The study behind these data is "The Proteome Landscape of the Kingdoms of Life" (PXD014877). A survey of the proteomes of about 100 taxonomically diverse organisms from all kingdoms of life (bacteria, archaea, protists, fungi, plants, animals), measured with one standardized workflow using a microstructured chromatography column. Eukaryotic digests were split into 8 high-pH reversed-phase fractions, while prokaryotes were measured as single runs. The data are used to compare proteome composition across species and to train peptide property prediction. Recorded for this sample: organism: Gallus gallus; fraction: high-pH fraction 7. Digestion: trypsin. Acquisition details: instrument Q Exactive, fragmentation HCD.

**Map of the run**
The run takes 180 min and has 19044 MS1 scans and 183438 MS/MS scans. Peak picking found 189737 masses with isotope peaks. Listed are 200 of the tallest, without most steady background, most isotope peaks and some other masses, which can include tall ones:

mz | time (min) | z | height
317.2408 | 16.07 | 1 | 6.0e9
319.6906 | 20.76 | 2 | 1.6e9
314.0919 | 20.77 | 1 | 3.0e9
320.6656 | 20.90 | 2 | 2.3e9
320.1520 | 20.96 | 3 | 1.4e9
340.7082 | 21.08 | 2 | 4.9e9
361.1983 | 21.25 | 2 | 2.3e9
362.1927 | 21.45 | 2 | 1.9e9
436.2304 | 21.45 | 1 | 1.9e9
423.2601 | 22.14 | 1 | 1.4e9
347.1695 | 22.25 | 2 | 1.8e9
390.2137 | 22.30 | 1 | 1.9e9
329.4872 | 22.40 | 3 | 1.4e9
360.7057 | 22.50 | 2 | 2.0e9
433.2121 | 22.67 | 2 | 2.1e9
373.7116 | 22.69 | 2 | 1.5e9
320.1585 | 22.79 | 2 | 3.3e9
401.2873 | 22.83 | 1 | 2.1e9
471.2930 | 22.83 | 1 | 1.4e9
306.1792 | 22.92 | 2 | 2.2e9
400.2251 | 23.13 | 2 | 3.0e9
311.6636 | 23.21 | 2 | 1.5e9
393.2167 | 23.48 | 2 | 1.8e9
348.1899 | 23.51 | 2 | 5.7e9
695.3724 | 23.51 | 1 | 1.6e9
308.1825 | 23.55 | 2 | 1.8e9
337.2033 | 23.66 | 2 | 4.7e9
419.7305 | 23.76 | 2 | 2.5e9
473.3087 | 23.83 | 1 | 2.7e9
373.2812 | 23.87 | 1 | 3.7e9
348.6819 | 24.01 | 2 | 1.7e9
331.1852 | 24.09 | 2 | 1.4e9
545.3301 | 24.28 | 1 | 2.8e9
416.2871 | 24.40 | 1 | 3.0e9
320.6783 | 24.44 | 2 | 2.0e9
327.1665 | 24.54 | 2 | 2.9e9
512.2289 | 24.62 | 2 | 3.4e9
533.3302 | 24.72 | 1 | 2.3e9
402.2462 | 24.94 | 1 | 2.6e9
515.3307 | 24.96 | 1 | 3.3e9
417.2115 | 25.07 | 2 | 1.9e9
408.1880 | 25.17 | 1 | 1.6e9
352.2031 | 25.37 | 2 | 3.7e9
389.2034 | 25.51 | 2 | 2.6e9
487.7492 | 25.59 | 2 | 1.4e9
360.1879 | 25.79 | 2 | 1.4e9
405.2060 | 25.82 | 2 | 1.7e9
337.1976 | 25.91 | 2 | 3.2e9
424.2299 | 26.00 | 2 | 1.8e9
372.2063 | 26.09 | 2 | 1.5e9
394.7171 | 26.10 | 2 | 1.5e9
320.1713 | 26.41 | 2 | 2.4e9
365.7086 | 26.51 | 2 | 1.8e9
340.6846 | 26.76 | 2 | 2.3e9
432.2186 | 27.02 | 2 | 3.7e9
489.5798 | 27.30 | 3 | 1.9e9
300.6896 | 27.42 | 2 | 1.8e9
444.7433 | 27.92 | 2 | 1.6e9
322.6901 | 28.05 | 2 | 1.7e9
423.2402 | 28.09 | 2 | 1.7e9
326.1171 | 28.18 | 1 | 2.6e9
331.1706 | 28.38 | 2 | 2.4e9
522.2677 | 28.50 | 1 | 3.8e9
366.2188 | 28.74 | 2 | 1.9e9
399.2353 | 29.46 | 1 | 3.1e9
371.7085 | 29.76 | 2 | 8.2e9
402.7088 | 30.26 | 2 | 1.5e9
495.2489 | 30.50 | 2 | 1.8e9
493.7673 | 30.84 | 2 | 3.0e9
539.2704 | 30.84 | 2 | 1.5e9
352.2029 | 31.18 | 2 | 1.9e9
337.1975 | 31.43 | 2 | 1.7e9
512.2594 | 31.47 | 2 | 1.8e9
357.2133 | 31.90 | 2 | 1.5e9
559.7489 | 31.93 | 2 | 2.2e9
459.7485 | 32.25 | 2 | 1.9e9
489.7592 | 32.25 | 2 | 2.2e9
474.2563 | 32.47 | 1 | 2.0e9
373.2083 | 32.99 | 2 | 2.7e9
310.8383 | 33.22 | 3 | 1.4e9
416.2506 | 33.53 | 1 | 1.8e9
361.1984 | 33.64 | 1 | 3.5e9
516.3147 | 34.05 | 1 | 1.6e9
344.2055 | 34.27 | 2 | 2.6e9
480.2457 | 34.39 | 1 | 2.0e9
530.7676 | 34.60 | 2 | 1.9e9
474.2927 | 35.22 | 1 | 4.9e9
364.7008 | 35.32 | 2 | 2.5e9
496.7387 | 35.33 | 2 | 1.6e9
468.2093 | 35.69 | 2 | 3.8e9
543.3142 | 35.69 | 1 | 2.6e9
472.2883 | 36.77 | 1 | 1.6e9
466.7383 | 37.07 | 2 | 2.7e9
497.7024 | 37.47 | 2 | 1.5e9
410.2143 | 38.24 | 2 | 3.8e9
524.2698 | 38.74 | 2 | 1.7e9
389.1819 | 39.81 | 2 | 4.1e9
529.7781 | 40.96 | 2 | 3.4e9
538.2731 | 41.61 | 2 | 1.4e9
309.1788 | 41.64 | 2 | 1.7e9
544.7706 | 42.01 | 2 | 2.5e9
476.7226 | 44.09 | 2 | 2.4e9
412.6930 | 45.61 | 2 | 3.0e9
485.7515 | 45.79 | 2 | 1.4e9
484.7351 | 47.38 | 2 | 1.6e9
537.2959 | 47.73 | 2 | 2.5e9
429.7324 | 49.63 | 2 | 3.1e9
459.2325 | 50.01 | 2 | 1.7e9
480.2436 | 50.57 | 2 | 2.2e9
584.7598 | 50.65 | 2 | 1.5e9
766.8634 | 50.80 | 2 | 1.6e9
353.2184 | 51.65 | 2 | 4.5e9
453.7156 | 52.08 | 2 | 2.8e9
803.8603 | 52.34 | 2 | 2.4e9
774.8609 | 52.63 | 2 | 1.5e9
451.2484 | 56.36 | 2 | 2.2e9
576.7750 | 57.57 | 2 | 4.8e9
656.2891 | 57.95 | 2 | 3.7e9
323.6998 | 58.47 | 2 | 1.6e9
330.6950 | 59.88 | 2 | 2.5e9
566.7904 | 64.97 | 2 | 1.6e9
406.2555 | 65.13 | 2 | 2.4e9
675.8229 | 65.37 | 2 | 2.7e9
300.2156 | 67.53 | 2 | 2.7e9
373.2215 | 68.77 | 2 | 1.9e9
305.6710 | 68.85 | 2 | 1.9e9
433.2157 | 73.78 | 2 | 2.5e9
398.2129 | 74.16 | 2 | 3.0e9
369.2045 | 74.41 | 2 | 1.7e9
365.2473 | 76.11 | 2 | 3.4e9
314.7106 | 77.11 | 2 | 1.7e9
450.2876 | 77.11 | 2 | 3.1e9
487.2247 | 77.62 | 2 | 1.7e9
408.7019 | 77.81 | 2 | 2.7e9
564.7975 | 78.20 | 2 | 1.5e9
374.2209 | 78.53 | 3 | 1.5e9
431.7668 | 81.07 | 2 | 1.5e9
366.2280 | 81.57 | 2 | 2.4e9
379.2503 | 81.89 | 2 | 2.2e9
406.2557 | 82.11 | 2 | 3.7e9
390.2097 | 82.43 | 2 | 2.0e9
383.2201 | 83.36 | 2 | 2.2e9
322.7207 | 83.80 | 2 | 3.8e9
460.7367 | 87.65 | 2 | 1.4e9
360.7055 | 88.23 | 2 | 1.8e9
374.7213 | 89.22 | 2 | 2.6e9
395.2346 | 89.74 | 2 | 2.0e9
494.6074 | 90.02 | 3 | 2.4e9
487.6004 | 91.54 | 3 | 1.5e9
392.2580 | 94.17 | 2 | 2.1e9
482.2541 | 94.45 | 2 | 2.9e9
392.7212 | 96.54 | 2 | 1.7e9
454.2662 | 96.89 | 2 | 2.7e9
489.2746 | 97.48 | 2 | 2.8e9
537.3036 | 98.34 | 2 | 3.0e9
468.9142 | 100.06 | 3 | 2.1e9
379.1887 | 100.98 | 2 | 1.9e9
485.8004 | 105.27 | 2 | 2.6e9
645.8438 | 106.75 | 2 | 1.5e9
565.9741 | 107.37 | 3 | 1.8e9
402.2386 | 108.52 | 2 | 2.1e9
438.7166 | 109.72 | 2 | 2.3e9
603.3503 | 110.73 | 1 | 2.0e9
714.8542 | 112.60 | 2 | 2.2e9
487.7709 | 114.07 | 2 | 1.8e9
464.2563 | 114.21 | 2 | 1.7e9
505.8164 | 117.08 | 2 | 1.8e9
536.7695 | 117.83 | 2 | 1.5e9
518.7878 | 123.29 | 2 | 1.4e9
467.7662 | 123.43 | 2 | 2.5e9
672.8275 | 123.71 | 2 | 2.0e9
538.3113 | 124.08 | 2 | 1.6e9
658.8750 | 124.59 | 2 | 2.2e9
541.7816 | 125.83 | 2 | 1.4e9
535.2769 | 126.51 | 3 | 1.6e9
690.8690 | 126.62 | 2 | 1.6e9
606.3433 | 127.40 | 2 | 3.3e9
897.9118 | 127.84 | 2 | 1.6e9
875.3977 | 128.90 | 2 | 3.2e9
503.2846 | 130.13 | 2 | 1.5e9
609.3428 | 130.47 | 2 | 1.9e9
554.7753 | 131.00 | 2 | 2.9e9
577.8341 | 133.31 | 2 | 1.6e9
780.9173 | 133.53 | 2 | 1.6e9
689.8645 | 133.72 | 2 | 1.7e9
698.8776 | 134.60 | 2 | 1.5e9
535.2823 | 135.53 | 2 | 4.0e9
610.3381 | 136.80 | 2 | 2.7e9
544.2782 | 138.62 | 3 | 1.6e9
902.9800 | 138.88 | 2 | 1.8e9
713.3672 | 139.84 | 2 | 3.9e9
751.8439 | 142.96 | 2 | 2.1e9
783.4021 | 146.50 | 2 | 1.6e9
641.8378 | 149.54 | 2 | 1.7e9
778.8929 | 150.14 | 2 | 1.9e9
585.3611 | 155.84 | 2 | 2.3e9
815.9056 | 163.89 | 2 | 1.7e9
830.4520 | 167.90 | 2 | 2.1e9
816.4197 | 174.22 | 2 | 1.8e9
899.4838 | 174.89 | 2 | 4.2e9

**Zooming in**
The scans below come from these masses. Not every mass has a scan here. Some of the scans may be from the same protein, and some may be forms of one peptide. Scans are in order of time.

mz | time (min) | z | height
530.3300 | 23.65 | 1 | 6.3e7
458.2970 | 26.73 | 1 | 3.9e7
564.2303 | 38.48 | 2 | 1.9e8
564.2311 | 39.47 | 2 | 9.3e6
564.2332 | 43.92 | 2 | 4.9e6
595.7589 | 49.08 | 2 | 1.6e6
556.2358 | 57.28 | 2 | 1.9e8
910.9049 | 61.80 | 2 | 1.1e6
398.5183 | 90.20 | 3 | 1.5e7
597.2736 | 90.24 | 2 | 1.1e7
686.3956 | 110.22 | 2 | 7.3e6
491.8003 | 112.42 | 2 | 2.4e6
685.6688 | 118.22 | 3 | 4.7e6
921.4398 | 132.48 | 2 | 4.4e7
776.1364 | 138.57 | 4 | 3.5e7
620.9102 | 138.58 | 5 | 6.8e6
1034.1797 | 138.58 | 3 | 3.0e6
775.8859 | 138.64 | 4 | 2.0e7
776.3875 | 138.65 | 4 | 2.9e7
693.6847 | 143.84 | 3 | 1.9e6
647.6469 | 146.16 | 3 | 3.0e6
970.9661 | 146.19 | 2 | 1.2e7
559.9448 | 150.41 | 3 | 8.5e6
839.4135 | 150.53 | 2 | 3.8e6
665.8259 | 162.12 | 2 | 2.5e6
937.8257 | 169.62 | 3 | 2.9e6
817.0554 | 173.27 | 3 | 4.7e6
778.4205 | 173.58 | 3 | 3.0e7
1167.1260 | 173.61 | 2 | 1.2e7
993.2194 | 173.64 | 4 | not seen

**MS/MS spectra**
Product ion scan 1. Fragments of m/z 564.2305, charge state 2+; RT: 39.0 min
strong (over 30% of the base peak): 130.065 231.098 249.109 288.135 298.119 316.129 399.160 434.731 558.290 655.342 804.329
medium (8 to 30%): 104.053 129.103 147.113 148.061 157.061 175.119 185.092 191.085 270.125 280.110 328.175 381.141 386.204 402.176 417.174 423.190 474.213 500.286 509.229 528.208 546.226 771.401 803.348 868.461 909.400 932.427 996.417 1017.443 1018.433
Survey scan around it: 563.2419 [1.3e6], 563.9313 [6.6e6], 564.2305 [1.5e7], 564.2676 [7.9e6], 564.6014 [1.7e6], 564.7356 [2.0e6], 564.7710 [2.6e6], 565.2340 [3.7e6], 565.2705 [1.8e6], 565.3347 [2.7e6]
Candidate: MSDEEIM(ox)EK - 90%
Protein: non-specific serine/threonine protein kinase (PAK2, E1BS97)
Peak assignments:
104.053,M immonium
129.103,y1-H2O
147.113,y1
191.085,a2
423.190,y3
909.400,y7
932.427,y8-CH4SO
996.417,y8

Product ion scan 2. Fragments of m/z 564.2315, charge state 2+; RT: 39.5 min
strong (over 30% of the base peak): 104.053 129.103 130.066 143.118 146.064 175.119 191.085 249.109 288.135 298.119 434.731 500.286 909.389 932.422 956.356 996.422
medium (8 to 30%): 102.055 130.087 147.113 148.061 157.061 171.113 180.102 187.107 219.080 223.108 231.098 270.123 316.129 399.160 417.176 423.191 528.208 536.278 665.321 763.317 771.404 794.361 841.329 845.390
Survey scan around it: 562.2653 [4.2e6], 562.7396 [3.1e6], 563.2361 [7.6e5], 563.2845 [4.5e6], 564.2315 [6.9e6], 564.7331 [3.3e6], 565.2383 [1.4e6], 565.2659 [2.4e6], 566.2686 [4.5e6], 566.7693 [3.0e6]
The same precursor as scan 1. Shared peaks include that scan's y1, y3, y7 and y8.
Candidate: MSDEEIM(ox)EK - 99%
Protein: non-specific serine/threonine protein kinase (PAK2, E1BS97)
Peak assignments:
102.055,E immonium
104.053,M immonium
129.103,y1-H2O
130.087,y1-NH3
147.113,y1
191.085,a2
219.080,b2
423.191,y3
536.278,y4
665.321,y5
794.361,y6
845.390,y7-CH4SO
909.389,y7
932.422,y8-CH4SO
996.422,y8

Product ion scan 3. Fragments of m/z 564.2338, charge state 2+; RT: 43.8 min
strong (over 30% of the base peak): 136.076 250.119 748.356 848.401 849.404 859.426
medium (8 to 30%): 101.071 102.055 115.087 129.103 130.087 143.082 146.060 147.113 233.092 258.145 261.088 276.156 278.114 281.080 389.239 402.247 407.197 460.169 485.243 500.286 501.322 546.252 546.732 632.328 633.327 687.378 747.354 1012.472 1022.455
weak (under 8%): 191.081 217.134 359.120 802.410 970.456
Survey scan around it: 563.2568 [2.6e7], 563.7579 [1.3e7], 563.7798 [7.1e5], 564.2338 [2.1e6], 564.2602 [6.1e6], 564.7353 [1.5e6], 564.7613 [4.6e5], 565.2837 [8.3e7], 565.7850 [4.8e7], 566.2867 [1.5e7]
Candidate: M(ox)SDEEIMEK - 85%; another sequence or form - 15%
Protein: non-specific serine/threonine protein kinase (PAK2, E1BS97)
Peak assignments:
102.055,E immonium
129.103,y1-H2O
130.087,y1-NH3
147.113,y1
258.145,y2-H2O
276.156,y2
407.197,y3

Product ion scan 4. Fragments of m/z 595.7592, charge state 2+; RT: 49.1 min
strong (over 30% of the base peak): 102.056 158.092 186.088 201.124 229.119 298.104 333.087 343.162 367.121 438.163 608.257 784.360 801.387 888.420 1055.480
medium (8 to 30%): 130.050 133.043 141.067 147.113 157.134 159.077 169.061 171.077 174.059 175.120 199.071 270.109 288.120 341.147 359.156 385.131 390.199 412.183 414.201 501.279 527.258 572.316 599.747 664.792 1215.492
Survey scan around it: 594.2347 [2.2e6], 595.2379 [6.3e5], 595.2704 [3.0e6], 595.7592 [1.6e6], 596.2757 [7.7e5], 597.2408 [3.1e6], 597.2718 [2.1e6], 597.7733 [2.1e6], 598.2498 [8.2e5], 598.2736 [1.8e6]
Candidate: (ac)-MESGGDAGTAPR - 99%
Protein: non-specific serine/threonine protein kinase (WNK2, A0A8V1ACW2)
Peak assignments:
102.056,E immonium
158.092,y1-NH3
174.059,b1
175.120,y1
501.279,y5
572.316,y6
784.360,y9-NH3
801.387,y9
888.420,y10

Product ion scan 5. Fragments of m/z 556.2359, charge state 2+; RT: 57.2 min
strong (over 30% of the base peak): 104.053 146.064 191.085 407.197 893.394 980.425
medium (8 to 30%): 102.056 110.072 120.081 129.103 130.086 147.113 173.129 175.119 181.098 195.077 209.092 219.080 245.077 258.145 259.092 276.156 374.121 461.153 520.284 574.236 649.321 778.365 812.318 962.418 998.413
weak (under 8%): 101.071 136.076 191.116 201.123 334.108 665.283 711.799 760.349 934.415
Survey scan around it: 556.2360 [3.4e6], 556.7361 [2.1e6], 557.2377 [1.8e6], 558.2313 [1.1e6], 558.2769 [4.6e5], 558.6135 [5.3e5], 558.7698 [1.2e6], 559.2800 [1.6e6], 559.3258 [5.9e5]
Against scan 1, this peptide measures about 15.99 Da lighter. Shared peaks include that scan's y1. Moved by the same mass: scan 1's y3 to 407.197, y7 to 893.394, y8 to 980.425.
Candidate: MSDEEIMEK - 99%
Protein: non-specific serine/threonine protein kinase (PAK2, E1BS97)
Peak assignments:
102.056,E immonium
104.053,M immonium
129.103,y1-H2O
130.086,y1-NH3
147.113,y1
191.085,a2
219.080,b2
245.077,internal DE
258.145,y2-H2O
259.092,internal EE
276.156,y2
334.108,b3
374.121,internal DEE
407.197,y3
461.153,internal SDEE
520.284,y4
649.321,y5
760.349,y6-H2O
778.365,y6
893.394,y7
962.418,y8-H2O
980.425,y8

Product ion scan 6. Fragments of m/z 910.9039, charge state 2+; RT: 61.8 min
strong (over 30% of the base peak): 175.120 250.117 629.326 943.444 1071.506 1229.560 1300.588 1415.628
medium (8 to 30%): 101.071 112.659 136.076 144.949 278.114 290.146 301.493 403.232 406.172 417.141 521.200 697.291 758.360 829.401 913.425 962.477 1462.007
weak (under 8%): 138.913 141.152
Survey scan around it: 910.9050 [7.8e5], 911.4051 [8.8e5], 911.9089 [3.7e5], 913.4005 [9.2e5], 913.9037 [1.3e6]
Candidate: NYQDAGTQNAEPELDR - 99%
Protein: Serine/threonine-protein kinase LMTK2 (LMTK2, A0A8V0ZFM2)
Peak assignments:
101.071,Q immonium
136.076,Y immonium
175.120,y1
250.117,a2
278.114,b2
290.146,y2
403.232,y3
406.172,b3
521.200,b4
629.326,y5
758.360,y6
829.401,y7
943.444,y8
1071.506,y9
1229.560,y11
1300.588,y12
1415.628,y13

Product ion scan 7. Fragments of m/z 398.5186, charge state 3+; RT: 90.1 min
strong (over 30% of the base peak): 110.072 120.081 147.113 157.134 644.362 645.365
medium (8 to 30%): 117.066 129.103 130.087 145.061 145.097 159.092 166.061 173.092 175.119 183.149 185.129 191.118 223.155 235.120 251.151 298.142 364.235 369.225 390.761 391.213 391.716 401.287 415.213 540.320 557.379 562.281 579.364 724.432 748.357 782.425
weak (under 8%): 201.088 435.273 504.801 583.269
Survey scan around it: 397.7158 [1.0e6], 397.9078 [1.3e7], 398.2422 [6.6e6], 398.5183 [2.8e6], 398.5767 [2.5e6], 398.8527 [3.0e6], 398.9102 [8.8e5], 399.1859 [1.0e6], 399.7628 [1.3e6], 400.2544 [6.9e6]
Candidate: SGTAEWFHMK - 99%
Protein: Unc-13 homolog D (UNC13D, A0A8V1AQ62)
Peak assignments:
110.072,H immonium
117.066,a2
120.081,F immonium
129.103,y1-H2O
130.087,y1-NH3
145.061,b2
147.113,y1
159.092,W immonium
415.213,y3
562.281,y4
748.357,y5

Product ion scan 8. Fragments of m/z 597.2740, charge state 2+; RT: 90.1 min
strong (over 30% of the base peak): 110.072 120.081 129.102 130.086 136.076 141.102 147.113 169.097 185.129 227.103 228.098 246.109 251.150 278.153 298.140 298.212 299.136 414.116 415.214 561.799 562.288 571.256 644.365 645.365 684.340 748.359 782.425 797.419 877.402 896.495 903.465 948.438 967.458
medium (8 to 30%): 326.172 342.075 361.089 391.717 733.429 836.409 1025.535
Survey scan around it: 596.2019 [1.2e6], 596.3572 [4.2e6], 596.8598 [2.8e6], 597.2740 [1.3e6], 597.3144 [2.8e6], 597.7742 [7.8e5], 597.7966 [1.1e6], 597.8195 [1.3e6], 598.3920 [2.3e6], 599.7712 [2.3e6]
The same neutral mass as scan 7, at another charge and at about the same time. Shared peaks include scan 7's y1, y3 and y5.
Candidate: SGTAEWFHMK - 99%
Protein: Unc-13 homolog D (UNC13D, A0A8V1AQ62)
Peak assignments:
110.072,H immonium
120.081,F immonium
129.102,y1-H2O
130.086,y1-NH3
147.113,y1
228.098,b3-H2O
246.109,b3
278.153,y2
299.136,b4-H2O
415.214,y3
748.359,y5
877.402,y6
948.438,y7

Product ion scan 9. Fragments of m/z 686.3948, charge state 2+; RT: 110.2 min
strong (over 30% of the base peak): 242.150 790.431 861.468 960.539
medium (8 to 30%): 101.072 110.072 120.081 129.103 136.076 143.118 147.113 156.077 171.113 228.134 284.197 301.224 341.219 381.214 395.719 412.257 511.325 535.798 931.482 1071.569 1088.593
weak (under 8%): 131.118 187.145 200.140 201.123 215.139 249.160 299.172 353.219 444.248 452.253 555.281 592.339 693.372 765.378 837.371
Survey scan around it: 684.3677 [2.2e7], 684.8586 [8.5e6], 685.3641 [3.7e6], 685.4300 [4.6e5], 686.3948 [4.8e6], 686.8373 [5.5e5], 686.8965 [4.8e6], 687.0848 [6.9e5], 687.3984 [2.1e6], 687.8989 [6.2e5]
Candidate: GLLQVAPTSSSIAK - 99%
Protein: non-specific serine/threonine protein kinase (WNK2, A0A8V1ACW2)
Peak assignments:
101.072,Q immonium
129.103,y1-H2O
143.118,a2
147.113,y1
171.113,b2
200.140,y2-H2O
201.123,y2-NH3
228.134,internal QV
242.150,internal LQ
284.197,b3
299.172,internal QVA
341.219,internal LQV
395.719,y8++
412.257,b4
511.325,b5
535.798,y11-H2O++
693.372,y7
790.431,y8
861.468,y9
960.539,y10
1071.569,y11-NH3
1088.593,y11

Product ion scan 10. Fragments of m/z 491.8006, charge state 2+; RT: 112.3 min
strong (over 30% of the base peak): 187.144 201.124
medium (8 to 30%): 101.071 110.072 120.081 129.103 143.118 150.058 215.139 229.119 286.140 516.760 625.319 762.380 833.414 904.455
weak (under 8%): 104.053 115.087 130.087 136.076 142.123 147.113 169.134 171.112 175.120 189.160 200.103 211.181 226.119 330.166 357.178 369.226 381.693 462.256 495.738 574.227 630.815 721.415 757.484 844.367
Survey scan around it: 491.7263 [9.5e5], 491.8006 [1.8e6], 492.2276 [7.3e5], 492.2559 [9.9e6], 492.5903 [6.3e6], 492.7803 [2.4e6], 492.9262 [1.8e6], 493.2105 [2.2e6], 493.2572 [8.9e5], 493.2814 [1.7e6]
Candidate: unidentified

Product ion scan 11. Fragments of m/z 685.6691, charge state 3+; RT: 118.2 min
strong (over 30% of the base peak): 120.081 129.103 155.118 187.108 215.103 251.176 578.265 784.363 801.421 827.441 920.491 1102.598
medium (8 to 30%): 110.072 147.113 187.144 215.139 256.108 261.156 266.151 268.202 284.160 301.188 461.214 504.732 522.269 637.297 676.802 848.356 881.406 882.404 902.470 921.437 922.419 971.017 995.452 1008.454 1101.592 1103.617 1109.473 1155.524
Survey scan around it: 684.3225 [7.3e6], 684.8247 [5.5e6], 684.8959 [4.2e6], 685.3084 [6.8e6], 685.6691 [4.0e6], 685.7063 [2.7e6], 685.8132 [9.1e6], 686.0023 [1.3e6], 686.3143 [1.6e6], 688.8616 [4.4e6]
Candidate: LTDFGFC(cam)AQITPEQSK(cam)R - 35%; another sequence or form - 65%
Protein: non-specific serine/threonine protein kinase (PAK2, E1BS97) (or a close relative), if the peptide is right
Peak assignments:
120.081,F immonium
187.144,a2
215.139,b2
801.421,y6
902.470,y7

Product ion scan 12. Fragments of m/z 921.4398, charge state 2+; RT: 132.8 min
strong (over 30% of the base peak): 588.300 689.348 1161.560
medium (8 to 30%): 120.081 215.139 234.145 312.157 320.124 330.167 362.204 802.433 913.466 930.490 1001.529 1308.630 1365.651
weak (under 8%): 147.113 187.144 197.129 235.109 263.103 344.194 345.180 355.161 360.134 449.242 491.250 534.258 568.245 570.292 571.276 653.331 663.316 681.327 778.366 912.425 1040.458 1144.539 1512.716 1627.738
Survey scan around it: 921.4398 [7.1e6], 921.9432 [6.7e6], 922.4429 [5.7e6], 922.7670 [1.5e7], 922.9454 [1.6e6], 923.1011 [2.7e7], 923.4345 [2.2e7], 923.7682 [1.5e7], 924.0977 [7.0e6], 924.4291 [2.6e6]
Candidate: LTDFGFC(cam)AQITPEQSK - 99%
Protein: non-specific serine/threonine protein kinase (PAK2, E1BS97) (or a close relative)
Peak assignments:
120.081,F immonium
147.113,y1
187.144,a2
197.129,b2-H2O
215.139,b2
234.145,y2
235.109,internal DF-CO
263.103,internal DF
312.157,b3-H2O
320.124,internal DFG
330.167,b3
344.194,y3-H2O
345.180,y3-NH3
355.161,internal PEQ
360.134,internal C(cam)AQ
362.204,y3
491.250,y4
534.258,b5
570.292,y5-H2O
571.276,y5-NH3
588.300,y5
653.331,a6
663.316,b6-H2O
681.327,b6
689.348,y6
802.433,y7
913.466,y8-NH3
930.490,y8
1001.529,y9
1040.458,b9
1144.539,y10-NH3
1161.560,y10
1308.630,y11
1365.651,y12
1512.716,y13
1627.738,y14

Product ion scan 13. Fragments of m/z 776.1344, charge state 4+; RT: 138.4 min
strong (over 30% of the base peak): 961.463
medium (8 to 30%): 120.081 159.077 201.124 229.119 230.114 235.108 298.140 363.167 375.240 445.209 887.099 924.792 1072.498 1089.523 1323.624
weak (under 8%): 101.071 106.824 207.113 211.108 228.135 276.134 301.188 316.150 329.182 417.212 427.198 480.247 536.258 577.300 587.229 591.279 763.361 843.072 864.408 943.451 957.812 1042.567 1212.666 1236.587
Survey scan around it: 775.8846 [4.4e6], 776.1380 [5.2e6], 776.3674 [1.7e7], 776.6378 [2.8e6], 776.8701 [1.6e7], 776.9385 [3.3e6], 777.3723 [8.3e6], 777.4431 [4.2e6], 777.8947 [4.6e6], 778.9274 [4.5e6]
Candidate: TGAVIDQQQIQHTLHHQLDSTVSC(cam)LDR at M+1 - 35%; another sequence or form - 65%
Protein: Unc-13 homolog D (UNC13D, A0A8V1AQ62), if the peptide is right
Peak assignments:
101.071,Q immonium
159.077,b2
230.114,b3
301.188,a4
329.182,b4
887.099,y22+++
924.792,y23+++
957.812,y24+++

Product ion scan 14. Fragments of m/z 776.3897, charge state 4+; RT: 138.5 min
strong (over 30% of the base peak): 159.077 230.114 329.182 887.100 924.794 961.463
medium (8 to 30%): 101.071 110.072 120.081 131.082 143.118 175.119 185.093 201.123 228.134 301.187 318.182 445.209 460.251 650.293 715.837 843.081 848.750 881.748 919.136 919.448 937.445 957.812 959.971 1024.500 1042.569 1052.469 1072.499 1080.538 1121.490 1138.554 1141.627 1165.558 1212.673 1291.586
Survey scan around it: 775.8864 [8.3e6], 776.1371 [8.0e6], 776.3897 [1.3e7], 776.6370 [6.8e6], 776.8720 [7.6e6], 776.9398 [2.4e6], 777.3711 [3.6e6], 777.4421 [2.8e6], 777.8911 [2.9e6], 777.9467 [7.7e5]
Candidate: TGAVIDQQQIQHTLHHQLDSTVSC(cam)LDR at M+2 - 98%
Protein: Unc-13 homolog D (UNC13D, A0A8V1AQ62)
Peak assignments:
101.071,Q immonium
110.072,H immonium
131.082,a2
159.077,b2
175.119,y1
201.123,internal TV
228.134,internal GAV
230.114,b3
301.187,a4
329.182,b4
650.293,y5
715.837,y12++
848.750,y21+++
887.100,y22+++
924.794,y23+++
937.445,y8
957.812,y24+++
959.971,y16++
1052.469,y9
1080.538,y18++
1165.558,y10

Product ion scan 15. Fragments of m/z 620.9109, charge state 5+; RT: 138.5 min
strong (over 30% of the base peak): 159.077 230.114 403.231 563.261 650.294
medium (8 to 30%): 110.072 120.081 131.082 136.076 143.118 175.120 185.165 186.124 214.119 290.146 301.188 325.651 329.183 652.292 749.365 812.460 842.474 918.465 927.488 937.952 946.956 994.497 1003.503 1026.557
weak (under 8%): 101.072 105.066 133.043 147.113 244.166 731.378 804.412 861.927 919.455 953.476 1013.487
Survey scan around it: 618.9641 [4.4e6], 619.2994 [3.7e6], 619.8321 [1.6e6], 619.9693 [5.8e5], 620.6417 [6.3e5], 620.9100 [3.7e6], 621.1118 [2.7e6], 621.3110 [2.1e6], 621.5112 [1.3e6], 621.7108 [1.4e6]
Candidate: TGAVIDQQQIQHTLHHQLDSTVSC(cam)LDR - 90%
Protein: Unc-13 homolog D (UNC13D, A0A8V1AQ62)
Peak assignments:
101.072,Q immonium
110.072,H immonium
131.082,a2
133.043,C(cam) immonium
159.077,b2
175.120,y1
230.114,b3
290.146,y2
301.188,a4
325.651,y5++
329.183,b4
403.231,y3
563.261,y4
650.294,y5
749.365,y6

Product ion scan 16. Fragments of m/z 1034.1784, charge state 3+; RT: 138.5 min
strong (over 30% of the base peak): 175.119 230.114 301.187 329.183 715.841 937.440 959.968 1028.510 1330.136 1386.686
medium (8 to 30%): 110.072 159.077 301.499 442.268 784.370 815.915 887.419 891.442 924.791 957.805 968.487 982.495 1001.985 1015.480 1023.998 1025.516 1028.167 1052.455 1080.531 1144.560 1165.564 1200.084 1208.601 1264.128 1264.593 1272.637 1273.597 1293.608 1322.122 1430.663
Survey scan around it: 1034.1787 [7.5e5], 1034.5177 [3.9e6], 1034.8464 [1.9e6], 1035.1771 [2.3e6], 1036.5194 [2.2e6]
Same neutral mass as scan 15, at another charge and at about the same time. Recurring here: scan 15's b2, b3, b4 and y1.
Candidate: TGAVIDQQQIQHTLHHQLDSTVSC(cam)LDR - 99%
Protein: Unc-13 homolog D (UNC13D, A0A8V1AQ62)
Peak assignments:
110.072,H immonium
159.077,b2
175.119,y1
230.114,b3
301.187,a4
329.183,b4
442.268,b5
715.841,y12++
784.370,y13++
891.442,y15++
937.440,y8
959.968,y16++
968.487,b17++
1015.480,y17-NH3++
1023.998,y17++
1028.167,prec-H2O+++
1028.510,prec-NH3+++
1052.455,y9
1080.531,y18++
1144.560,y19++
1165.564,y10
1200.084,y20-NH3++
1208.601,y20++
1264.128,y21-NH3++
1272.637,y21++
1293.608,y11
1330.136,y22++
1386.686,y23++
1430.663,y12

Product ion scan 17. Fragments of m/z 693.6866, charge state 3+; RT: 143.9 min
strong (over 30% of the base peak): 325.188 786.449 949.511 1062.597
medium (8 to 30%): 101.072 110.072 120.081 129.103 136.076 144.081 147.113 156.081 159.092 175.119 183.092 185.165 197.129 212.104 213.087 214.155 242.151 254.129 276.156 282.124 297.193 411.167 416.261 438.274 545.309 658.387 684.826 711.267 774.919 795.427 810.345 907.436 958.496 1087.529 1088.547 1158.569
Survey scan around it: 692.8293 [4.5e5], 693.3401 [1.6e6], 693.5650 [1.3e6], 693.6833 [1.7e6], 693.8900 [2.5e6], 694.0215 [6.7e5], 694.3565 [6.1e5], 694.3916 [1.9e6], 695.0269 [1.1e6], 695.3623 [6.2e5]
Candidate: none found

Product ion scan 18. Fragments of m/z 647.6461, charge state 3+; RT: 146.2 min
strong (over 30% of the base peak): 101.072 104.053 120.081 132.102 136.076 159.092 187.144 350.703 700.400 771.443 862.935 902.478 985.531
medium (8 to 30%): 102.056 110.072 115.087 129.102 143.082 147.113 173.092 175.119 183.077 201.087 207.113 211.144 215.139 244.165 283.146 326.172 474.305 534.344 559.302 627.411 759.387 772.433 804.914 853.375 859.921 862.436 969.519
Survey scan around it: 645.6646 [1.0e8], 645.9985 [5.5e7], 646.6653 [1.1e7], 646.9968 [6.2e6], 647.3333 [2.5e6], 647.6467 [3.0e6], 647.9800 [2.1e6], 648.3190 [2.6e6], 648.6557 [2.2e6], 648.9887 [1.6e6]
Candidate: STM(ox)VGTPYWMAPEVVTR - 90%
Protein: non-specific serine/threonine protein kinase (PAK2, E1BS97) (or a close relative)
Peak assignments:
102.056,E immonium
104.053,M immonium
136.076,Y immonium
159.092,W immonium
175.119,y1
326.172,internal PEV
350.703,y6++
474.305,y4
700.400,y6
771.443,y7
853.375,b8
902.478,y8

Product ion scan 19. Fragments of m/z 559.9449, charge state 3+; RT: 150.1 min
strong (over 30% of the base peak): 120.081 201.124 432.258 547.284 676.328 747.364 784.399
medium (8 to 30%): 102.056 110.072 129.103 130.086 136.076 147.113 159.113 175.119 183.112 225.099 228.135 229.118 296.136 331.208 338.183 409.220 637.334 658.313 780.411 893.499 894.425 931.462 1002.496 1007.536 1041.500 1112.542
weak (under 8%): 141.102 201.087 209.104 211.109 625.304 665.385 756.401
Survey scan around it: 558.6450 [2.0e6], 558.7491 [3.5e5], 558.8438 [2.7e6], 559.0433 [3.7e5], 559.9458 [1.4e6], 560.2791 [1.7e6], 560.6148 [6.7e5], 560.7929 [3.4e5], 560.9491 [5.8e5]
Candidate: DLLSHAFFAEDTGVR - 99%
Protein: non-specific serine/threonine protein kinase (WNK2, A0A8V1ACW2)
Peak assignments:
102.056,E immonium
110.072,H immonium
120.081,F immonium
175.119,y1
201.087,internal AE
201.124,a2
209.104,internal HA
211.109,b2-H2O
225.099,internal SH
229.118,b2
296.136,internal SHA
331.208,y3
338.183,internal LSH
409.220,internal LSHA
432.258,y4
547.284,y5
625.304,y11++
637.334,b6
658.313,y6-H2O
676.328,y6
747.364,y7
756.401,a7
784.399,b7
894.425,y8
931.462,b8
1041.500,y9
1112.542,y10
Likely co-fragmented peptide: LNLDYLLEK, charge 2, m/z 560.82; its peaks: y1 147.113, b2 228.135, y5 665.385, y6 780.411, y7 893.499, y8 1007.536

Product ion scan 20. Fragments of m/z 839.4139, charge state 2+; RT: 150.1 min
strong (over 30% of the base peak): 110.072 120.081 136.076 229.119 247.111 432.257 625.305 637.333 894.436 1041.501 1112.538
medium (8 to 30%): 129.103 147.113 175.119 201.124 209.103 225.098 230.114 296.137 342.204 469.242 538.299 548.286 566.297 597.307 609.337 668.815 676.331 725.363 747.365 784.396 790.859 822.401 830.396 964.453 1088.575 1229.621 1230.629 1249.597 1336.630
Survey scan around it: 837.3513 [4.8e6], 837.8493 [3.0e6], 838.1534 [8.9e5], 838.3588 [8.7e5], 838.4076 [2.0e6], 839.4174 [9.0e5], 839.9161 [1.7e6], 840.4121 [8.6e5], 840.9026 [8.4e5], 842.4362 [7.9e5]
Same neutral mass as scan 19, at another charge and at about the same time. The peaks in common include scan 19's y1, y4, y6, y7, y8, y9, y10 and y11++.
Candidate: DLLSHAFFAEDTGVR - 99%
Protein: non-specific serine/threonine protein kinase (WNK2, A0A8V1ACW2)
Peak assignments:
110.072,H immonium
120.081,F immonium
175.119,y1
201.124,a2
209.103,internal HA
225.098,internal SH
229.119,b2
296.137,internal SHA
342.204,b3
432.257,y4
538.299,a5
548.286,b5-H2O
566.297,b5
609.337,a6
625.305,y11++
637.333,b6
668.815,y12++
676.331,y6
725.363,y13++
747.365,y7
784.396,b7
894.436,y8
1041.501,y9
1112.538,y10
1249.597,y11
1336.630,y12

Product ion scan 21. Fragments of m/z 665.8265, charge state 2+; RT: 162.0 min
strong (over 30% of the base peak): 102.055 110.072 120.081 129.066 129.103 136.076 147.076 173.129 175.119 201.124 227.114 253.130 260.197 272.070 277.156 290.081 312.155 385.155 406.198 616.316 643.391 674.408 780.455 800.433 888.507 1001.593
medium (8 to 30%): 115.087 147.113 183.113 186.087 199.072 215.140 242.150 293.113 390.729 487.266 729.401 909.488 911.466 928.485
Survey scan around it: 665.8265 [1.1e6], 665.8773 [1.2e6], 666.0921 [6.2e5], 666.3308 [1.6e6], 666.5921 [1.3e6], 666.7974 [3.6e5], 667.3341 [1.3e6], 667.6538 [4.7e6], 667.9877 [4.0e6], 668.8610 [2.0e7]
Candidate: EC(cam)LQALEFLHA - 99%
Protein: non-specific serine/threonine protein kinase (PAK2, E1BS97)
Peak assignments:
102.055,a1
110.072,H immonium
120.081,F immonium
227.114,y2
272.070,b2-H2O
290.081,b2
385.155,b3-H2O
487.266,y4
616.316,y5
729.401,y6
800.433,y7
911.466,y8-NH3
928.485,y8

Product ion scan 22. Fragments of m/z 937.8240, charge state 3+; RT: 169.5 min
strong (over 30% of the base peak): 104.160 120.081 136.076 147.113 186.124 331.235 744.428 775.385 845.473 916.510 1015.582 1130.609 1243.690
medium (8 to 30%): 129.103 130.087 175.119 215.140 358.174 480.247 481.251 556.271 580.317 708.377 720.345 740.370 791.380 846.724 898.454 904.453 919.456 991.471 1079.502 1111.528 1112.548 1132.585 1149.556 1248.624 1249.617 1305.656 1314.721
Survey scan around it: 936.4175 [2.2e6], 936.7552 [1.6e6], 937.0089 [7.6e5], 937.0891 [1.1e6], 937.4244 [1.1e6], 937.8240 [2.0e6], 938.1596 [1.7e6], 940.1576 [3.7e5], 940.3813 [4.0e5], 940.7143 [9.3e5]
Candidate: YEK(cm)IGQGASGTVFTAIDVATGQEVAIK - 30%; another sequence or form - 70%
Protein: non-specific serine/threonine protein kinase (PAK2, E1BS97), if the peptide is right
Peak assignments:
120.081,F immonium
129.103,y1-H2O
130.087,y1-NH3
136.076,Y immonium
147.113,y1
331.235,y3
358.174,internal ATGQ
744.428,y7
845.473,y8
916.510,y9
1015.582,y10
1130.609,y11
1243.690,y12
1249.617,b12
1314.721,y13

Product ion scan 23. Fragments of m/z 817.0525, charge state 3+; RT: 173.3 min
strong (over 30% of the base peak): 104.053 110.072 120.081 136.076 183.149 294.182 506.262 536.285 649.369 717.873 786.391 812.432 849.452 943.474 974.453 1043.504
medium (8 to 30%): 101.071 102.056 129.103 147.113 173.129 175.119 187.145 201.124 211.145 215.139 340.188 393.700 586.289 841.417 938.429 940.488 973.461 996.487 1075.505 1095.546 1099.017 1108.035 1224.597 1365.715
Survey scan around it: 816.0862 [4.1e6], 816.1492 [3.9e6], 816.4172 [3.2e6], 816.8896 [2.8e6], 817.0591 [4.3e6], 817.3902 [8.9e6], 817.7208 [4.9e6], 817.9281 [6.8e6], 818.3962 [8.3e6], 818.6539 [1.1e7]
Candidate: TIHVGFDAVTGEFTGMPEQWAR - 90%
Protein: non-specific serine/threonine protein kinase (PAK2, E1BS97) (or a close relative)
Peak assignments:
101.071,Q immonium
102.056,E immonium
104.053,M immonium
110.072,H immonium
120.081,F immonium
175.119,y1
187.145,a2
215.139,b2
393.700,y6++
786.391,y6
841.417,b8
940.488,b9
974.453,y8
1075.505,y9

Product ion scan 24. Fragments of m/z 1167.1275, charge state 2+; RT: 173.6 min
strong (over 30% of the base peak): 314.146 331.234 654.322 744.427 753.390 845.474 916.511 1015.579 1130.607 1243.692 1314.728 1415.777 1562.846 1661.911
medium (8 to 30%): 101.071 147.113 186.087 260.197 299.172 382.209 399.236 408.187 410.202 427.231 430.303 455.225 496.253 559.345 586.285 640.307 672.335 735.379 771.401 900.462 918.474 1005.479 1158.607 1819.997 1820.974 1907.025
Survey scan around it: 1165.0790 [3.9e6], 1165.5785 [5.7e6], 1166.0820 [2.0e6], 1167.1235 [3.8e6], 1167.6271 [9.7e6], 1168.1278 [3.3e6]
Candidate: IGQGASGTVFTAIDVATGQEVAIK - 90%
Protein: non-specific serine/threonine protein kinase (PAK2, E1BS97)
Peak assignments:
101.071,Q immonium
147.113,y1
186.087,internal GQ
260.197,y2
299.172,b3
314.146,internal GQGA
331.234,y3
399.236,a5
410.202,b5-NH3
427.231,b5
430.303,y4
496.253,b6-H2O
559.345,y5
654.322,b8-H2O
672.335,b8
744.427,y7
753.390,b9-H2O
771.401,b9
845.474,y8
900.462,b10-H2O
916.511,y9
918.474,b10
1015.579,y10
1130.607,y11
1158.607,prec-NH3++
1243.692,y12
1314.728,y13
1415.777,y14
1562.846,y15
1661.911,y16
1819.997,y18
1907.025,y19

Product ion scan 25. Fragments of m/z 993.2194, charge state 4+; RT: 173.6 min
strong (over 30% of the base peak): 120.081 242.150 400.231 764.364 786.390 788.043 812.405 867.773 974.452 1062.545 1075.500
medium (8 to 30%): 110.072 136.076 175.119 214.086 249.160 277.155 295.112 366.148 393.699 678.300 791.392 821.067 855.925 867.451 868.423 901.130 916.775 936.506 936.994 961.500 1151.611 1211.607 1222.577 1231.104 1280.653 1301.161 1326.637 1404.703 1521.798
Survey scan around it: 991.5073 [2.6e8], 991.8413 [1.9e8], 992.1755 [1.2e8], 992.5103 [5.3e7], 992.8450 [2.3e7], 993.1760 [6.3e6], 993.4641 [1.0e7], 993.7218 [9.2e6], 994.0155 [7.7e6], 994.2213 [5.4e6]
Compared with scan 23, this peptide measures about 1520.71 Da heavier. Recurring here: scan 23's y1, y6, y6++, y8 and y9.
Candidate: ERPEISPPSDFEHTIHVGFDAVTGEFTGMPEQWAR - 90%
Protein: non-specific serine/threonine protein kinase (PAK2, E1BS97)
Peak assignments:
110.072,H immonium
120.081,F immonium
175.119,y1
393.699,y6++
764.364,b20+++
786.390,y6
788.043,b21+++
821.067,b22+++
868.423,b15++
916.775,b25+++
974.452,y8
1075.500,y9
1222.577,y10
1231.104,b22++

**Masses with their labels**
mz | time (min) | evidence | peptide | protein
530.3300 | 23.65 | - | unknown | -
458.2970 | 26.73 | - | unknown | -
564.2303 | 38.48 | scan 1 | MSDEEIM(ox)EK | PAK2
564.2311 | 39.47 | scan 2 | MSDEEIM(ox)EK | PAK2
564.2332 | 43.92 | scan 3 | M(ox)SDEEIMEK | PAK2
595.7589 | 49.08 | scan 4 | (ac)-MESGGDAGTAPR | WNK2
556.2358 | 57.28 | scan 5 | MSDEEIMEK | PAK2
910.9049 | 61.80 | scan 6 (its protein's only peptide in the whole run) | NYQDAGTQNAEPELDR | LMTK2 (rests on one peptide)
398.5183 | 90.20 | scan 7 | SGTAEWFHMK | UNC13D
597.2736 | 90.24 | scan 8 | SGTAEWFHMK | UNC13D
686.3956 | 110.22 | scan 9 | GLLQVAPTSSSIAK | WNK2
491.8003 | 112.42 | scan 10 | unknown | -
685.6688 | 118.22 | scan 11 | LTDFGFC(cam)AQITPEQSK(cam)R (only a guess) | PAK2 (or a close relative), if the peptide is right
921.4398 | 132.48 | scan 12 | LTDFGFC(cam)AQITPEQSK | PAK2 (or a close relative)
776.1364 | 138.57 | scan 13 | TGAVIDQQQIQHTLHHQLDSTVSC(cam)LDR at M+1 (only a guess) | UNC13D, if the peptide is right
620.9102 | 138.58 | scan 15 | TGAVIDQQQIQHTLHHQLDSTVSC(cam)LDR | UNC13D
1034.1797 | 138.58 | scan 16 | TGAVIDQQQIQHTLHHQLDSTVSC(cam)LDR | UNC13D
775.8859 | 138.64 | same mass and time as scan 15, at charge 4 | TGAVIDQQQIQHTLHHQLDSTVSC(cam)LDR | UNC13D
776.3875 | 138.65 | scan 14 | TGAVIDQQQIQHTLHHQLDSTVSC(cam)LDR at M+2 | UNC13D
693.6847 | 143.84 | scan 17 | unknown | -
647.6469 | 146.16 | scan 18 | STM(ox)VGTPYWMAPEVVTR | PAK2 (or a close relative)
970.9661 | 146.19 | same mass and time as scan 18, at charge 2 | STM(ox)VGTPYWMAPEVVTR | PAK2 (or a close relative)
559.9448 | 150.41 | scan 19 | DLLSHAFFAEDTGVR | WNK2
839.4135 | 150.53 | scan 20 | DLLSHAFFAEDTGVR | WNK2
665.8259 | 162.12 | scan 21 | EC(cam)LQALEFLHA | PAK2
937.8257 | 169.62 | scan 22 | YEK(cm)IGQGASGTVFTAIDVATGQEVAIK (only a guess) | PAK2, if the peptide is right
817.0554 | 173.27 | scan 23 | TIHVGFDAVTGEFTGMPEQWAR | PAK2 (or a close relative)
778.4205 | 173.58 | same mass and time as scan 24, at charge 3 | IGQGASGTVFTAIDVATGQEVAIK | PAK2
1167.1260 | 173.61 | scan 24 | IGQGASGTVFTAIDVATGQEVAIK | PAK2
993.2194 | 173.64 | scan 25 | ERPEISPPSDFEHTIHVGFDAVTGEFTGMPEQWAR | PAK2

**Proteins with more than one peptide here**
- Scans 1, 2, 3, 5, 12, 18, 21, 23, 24 and 25: 7 peptides of non-specific serine/threonine protein kinase (PAK2, E1BS97). These scans cover residues 66-100, 224-232, 252-275, 348-358, 381-396 and 398-414 of its 521 residues. 3 of the peptides could also come from a close relative. Scans 11 and 22 may belong here too.
- Scans 4, 9, 19 and 20: 3 peptides of non-specific serine/threonine protein kinase (WNK2, A0A8V1ACW2). These scans cover residues 1-12, 443-457 and 1694-1707 of its 2317 residues.
- Scans 7, 8, 14, 15 and 16: 2 peptides of Unc-13 homolog D (UNC13D, A0A8V1AQ62). These scans cover residues 443-452 and 707-733 of its 1111 residues. Scan 13 may belong here too.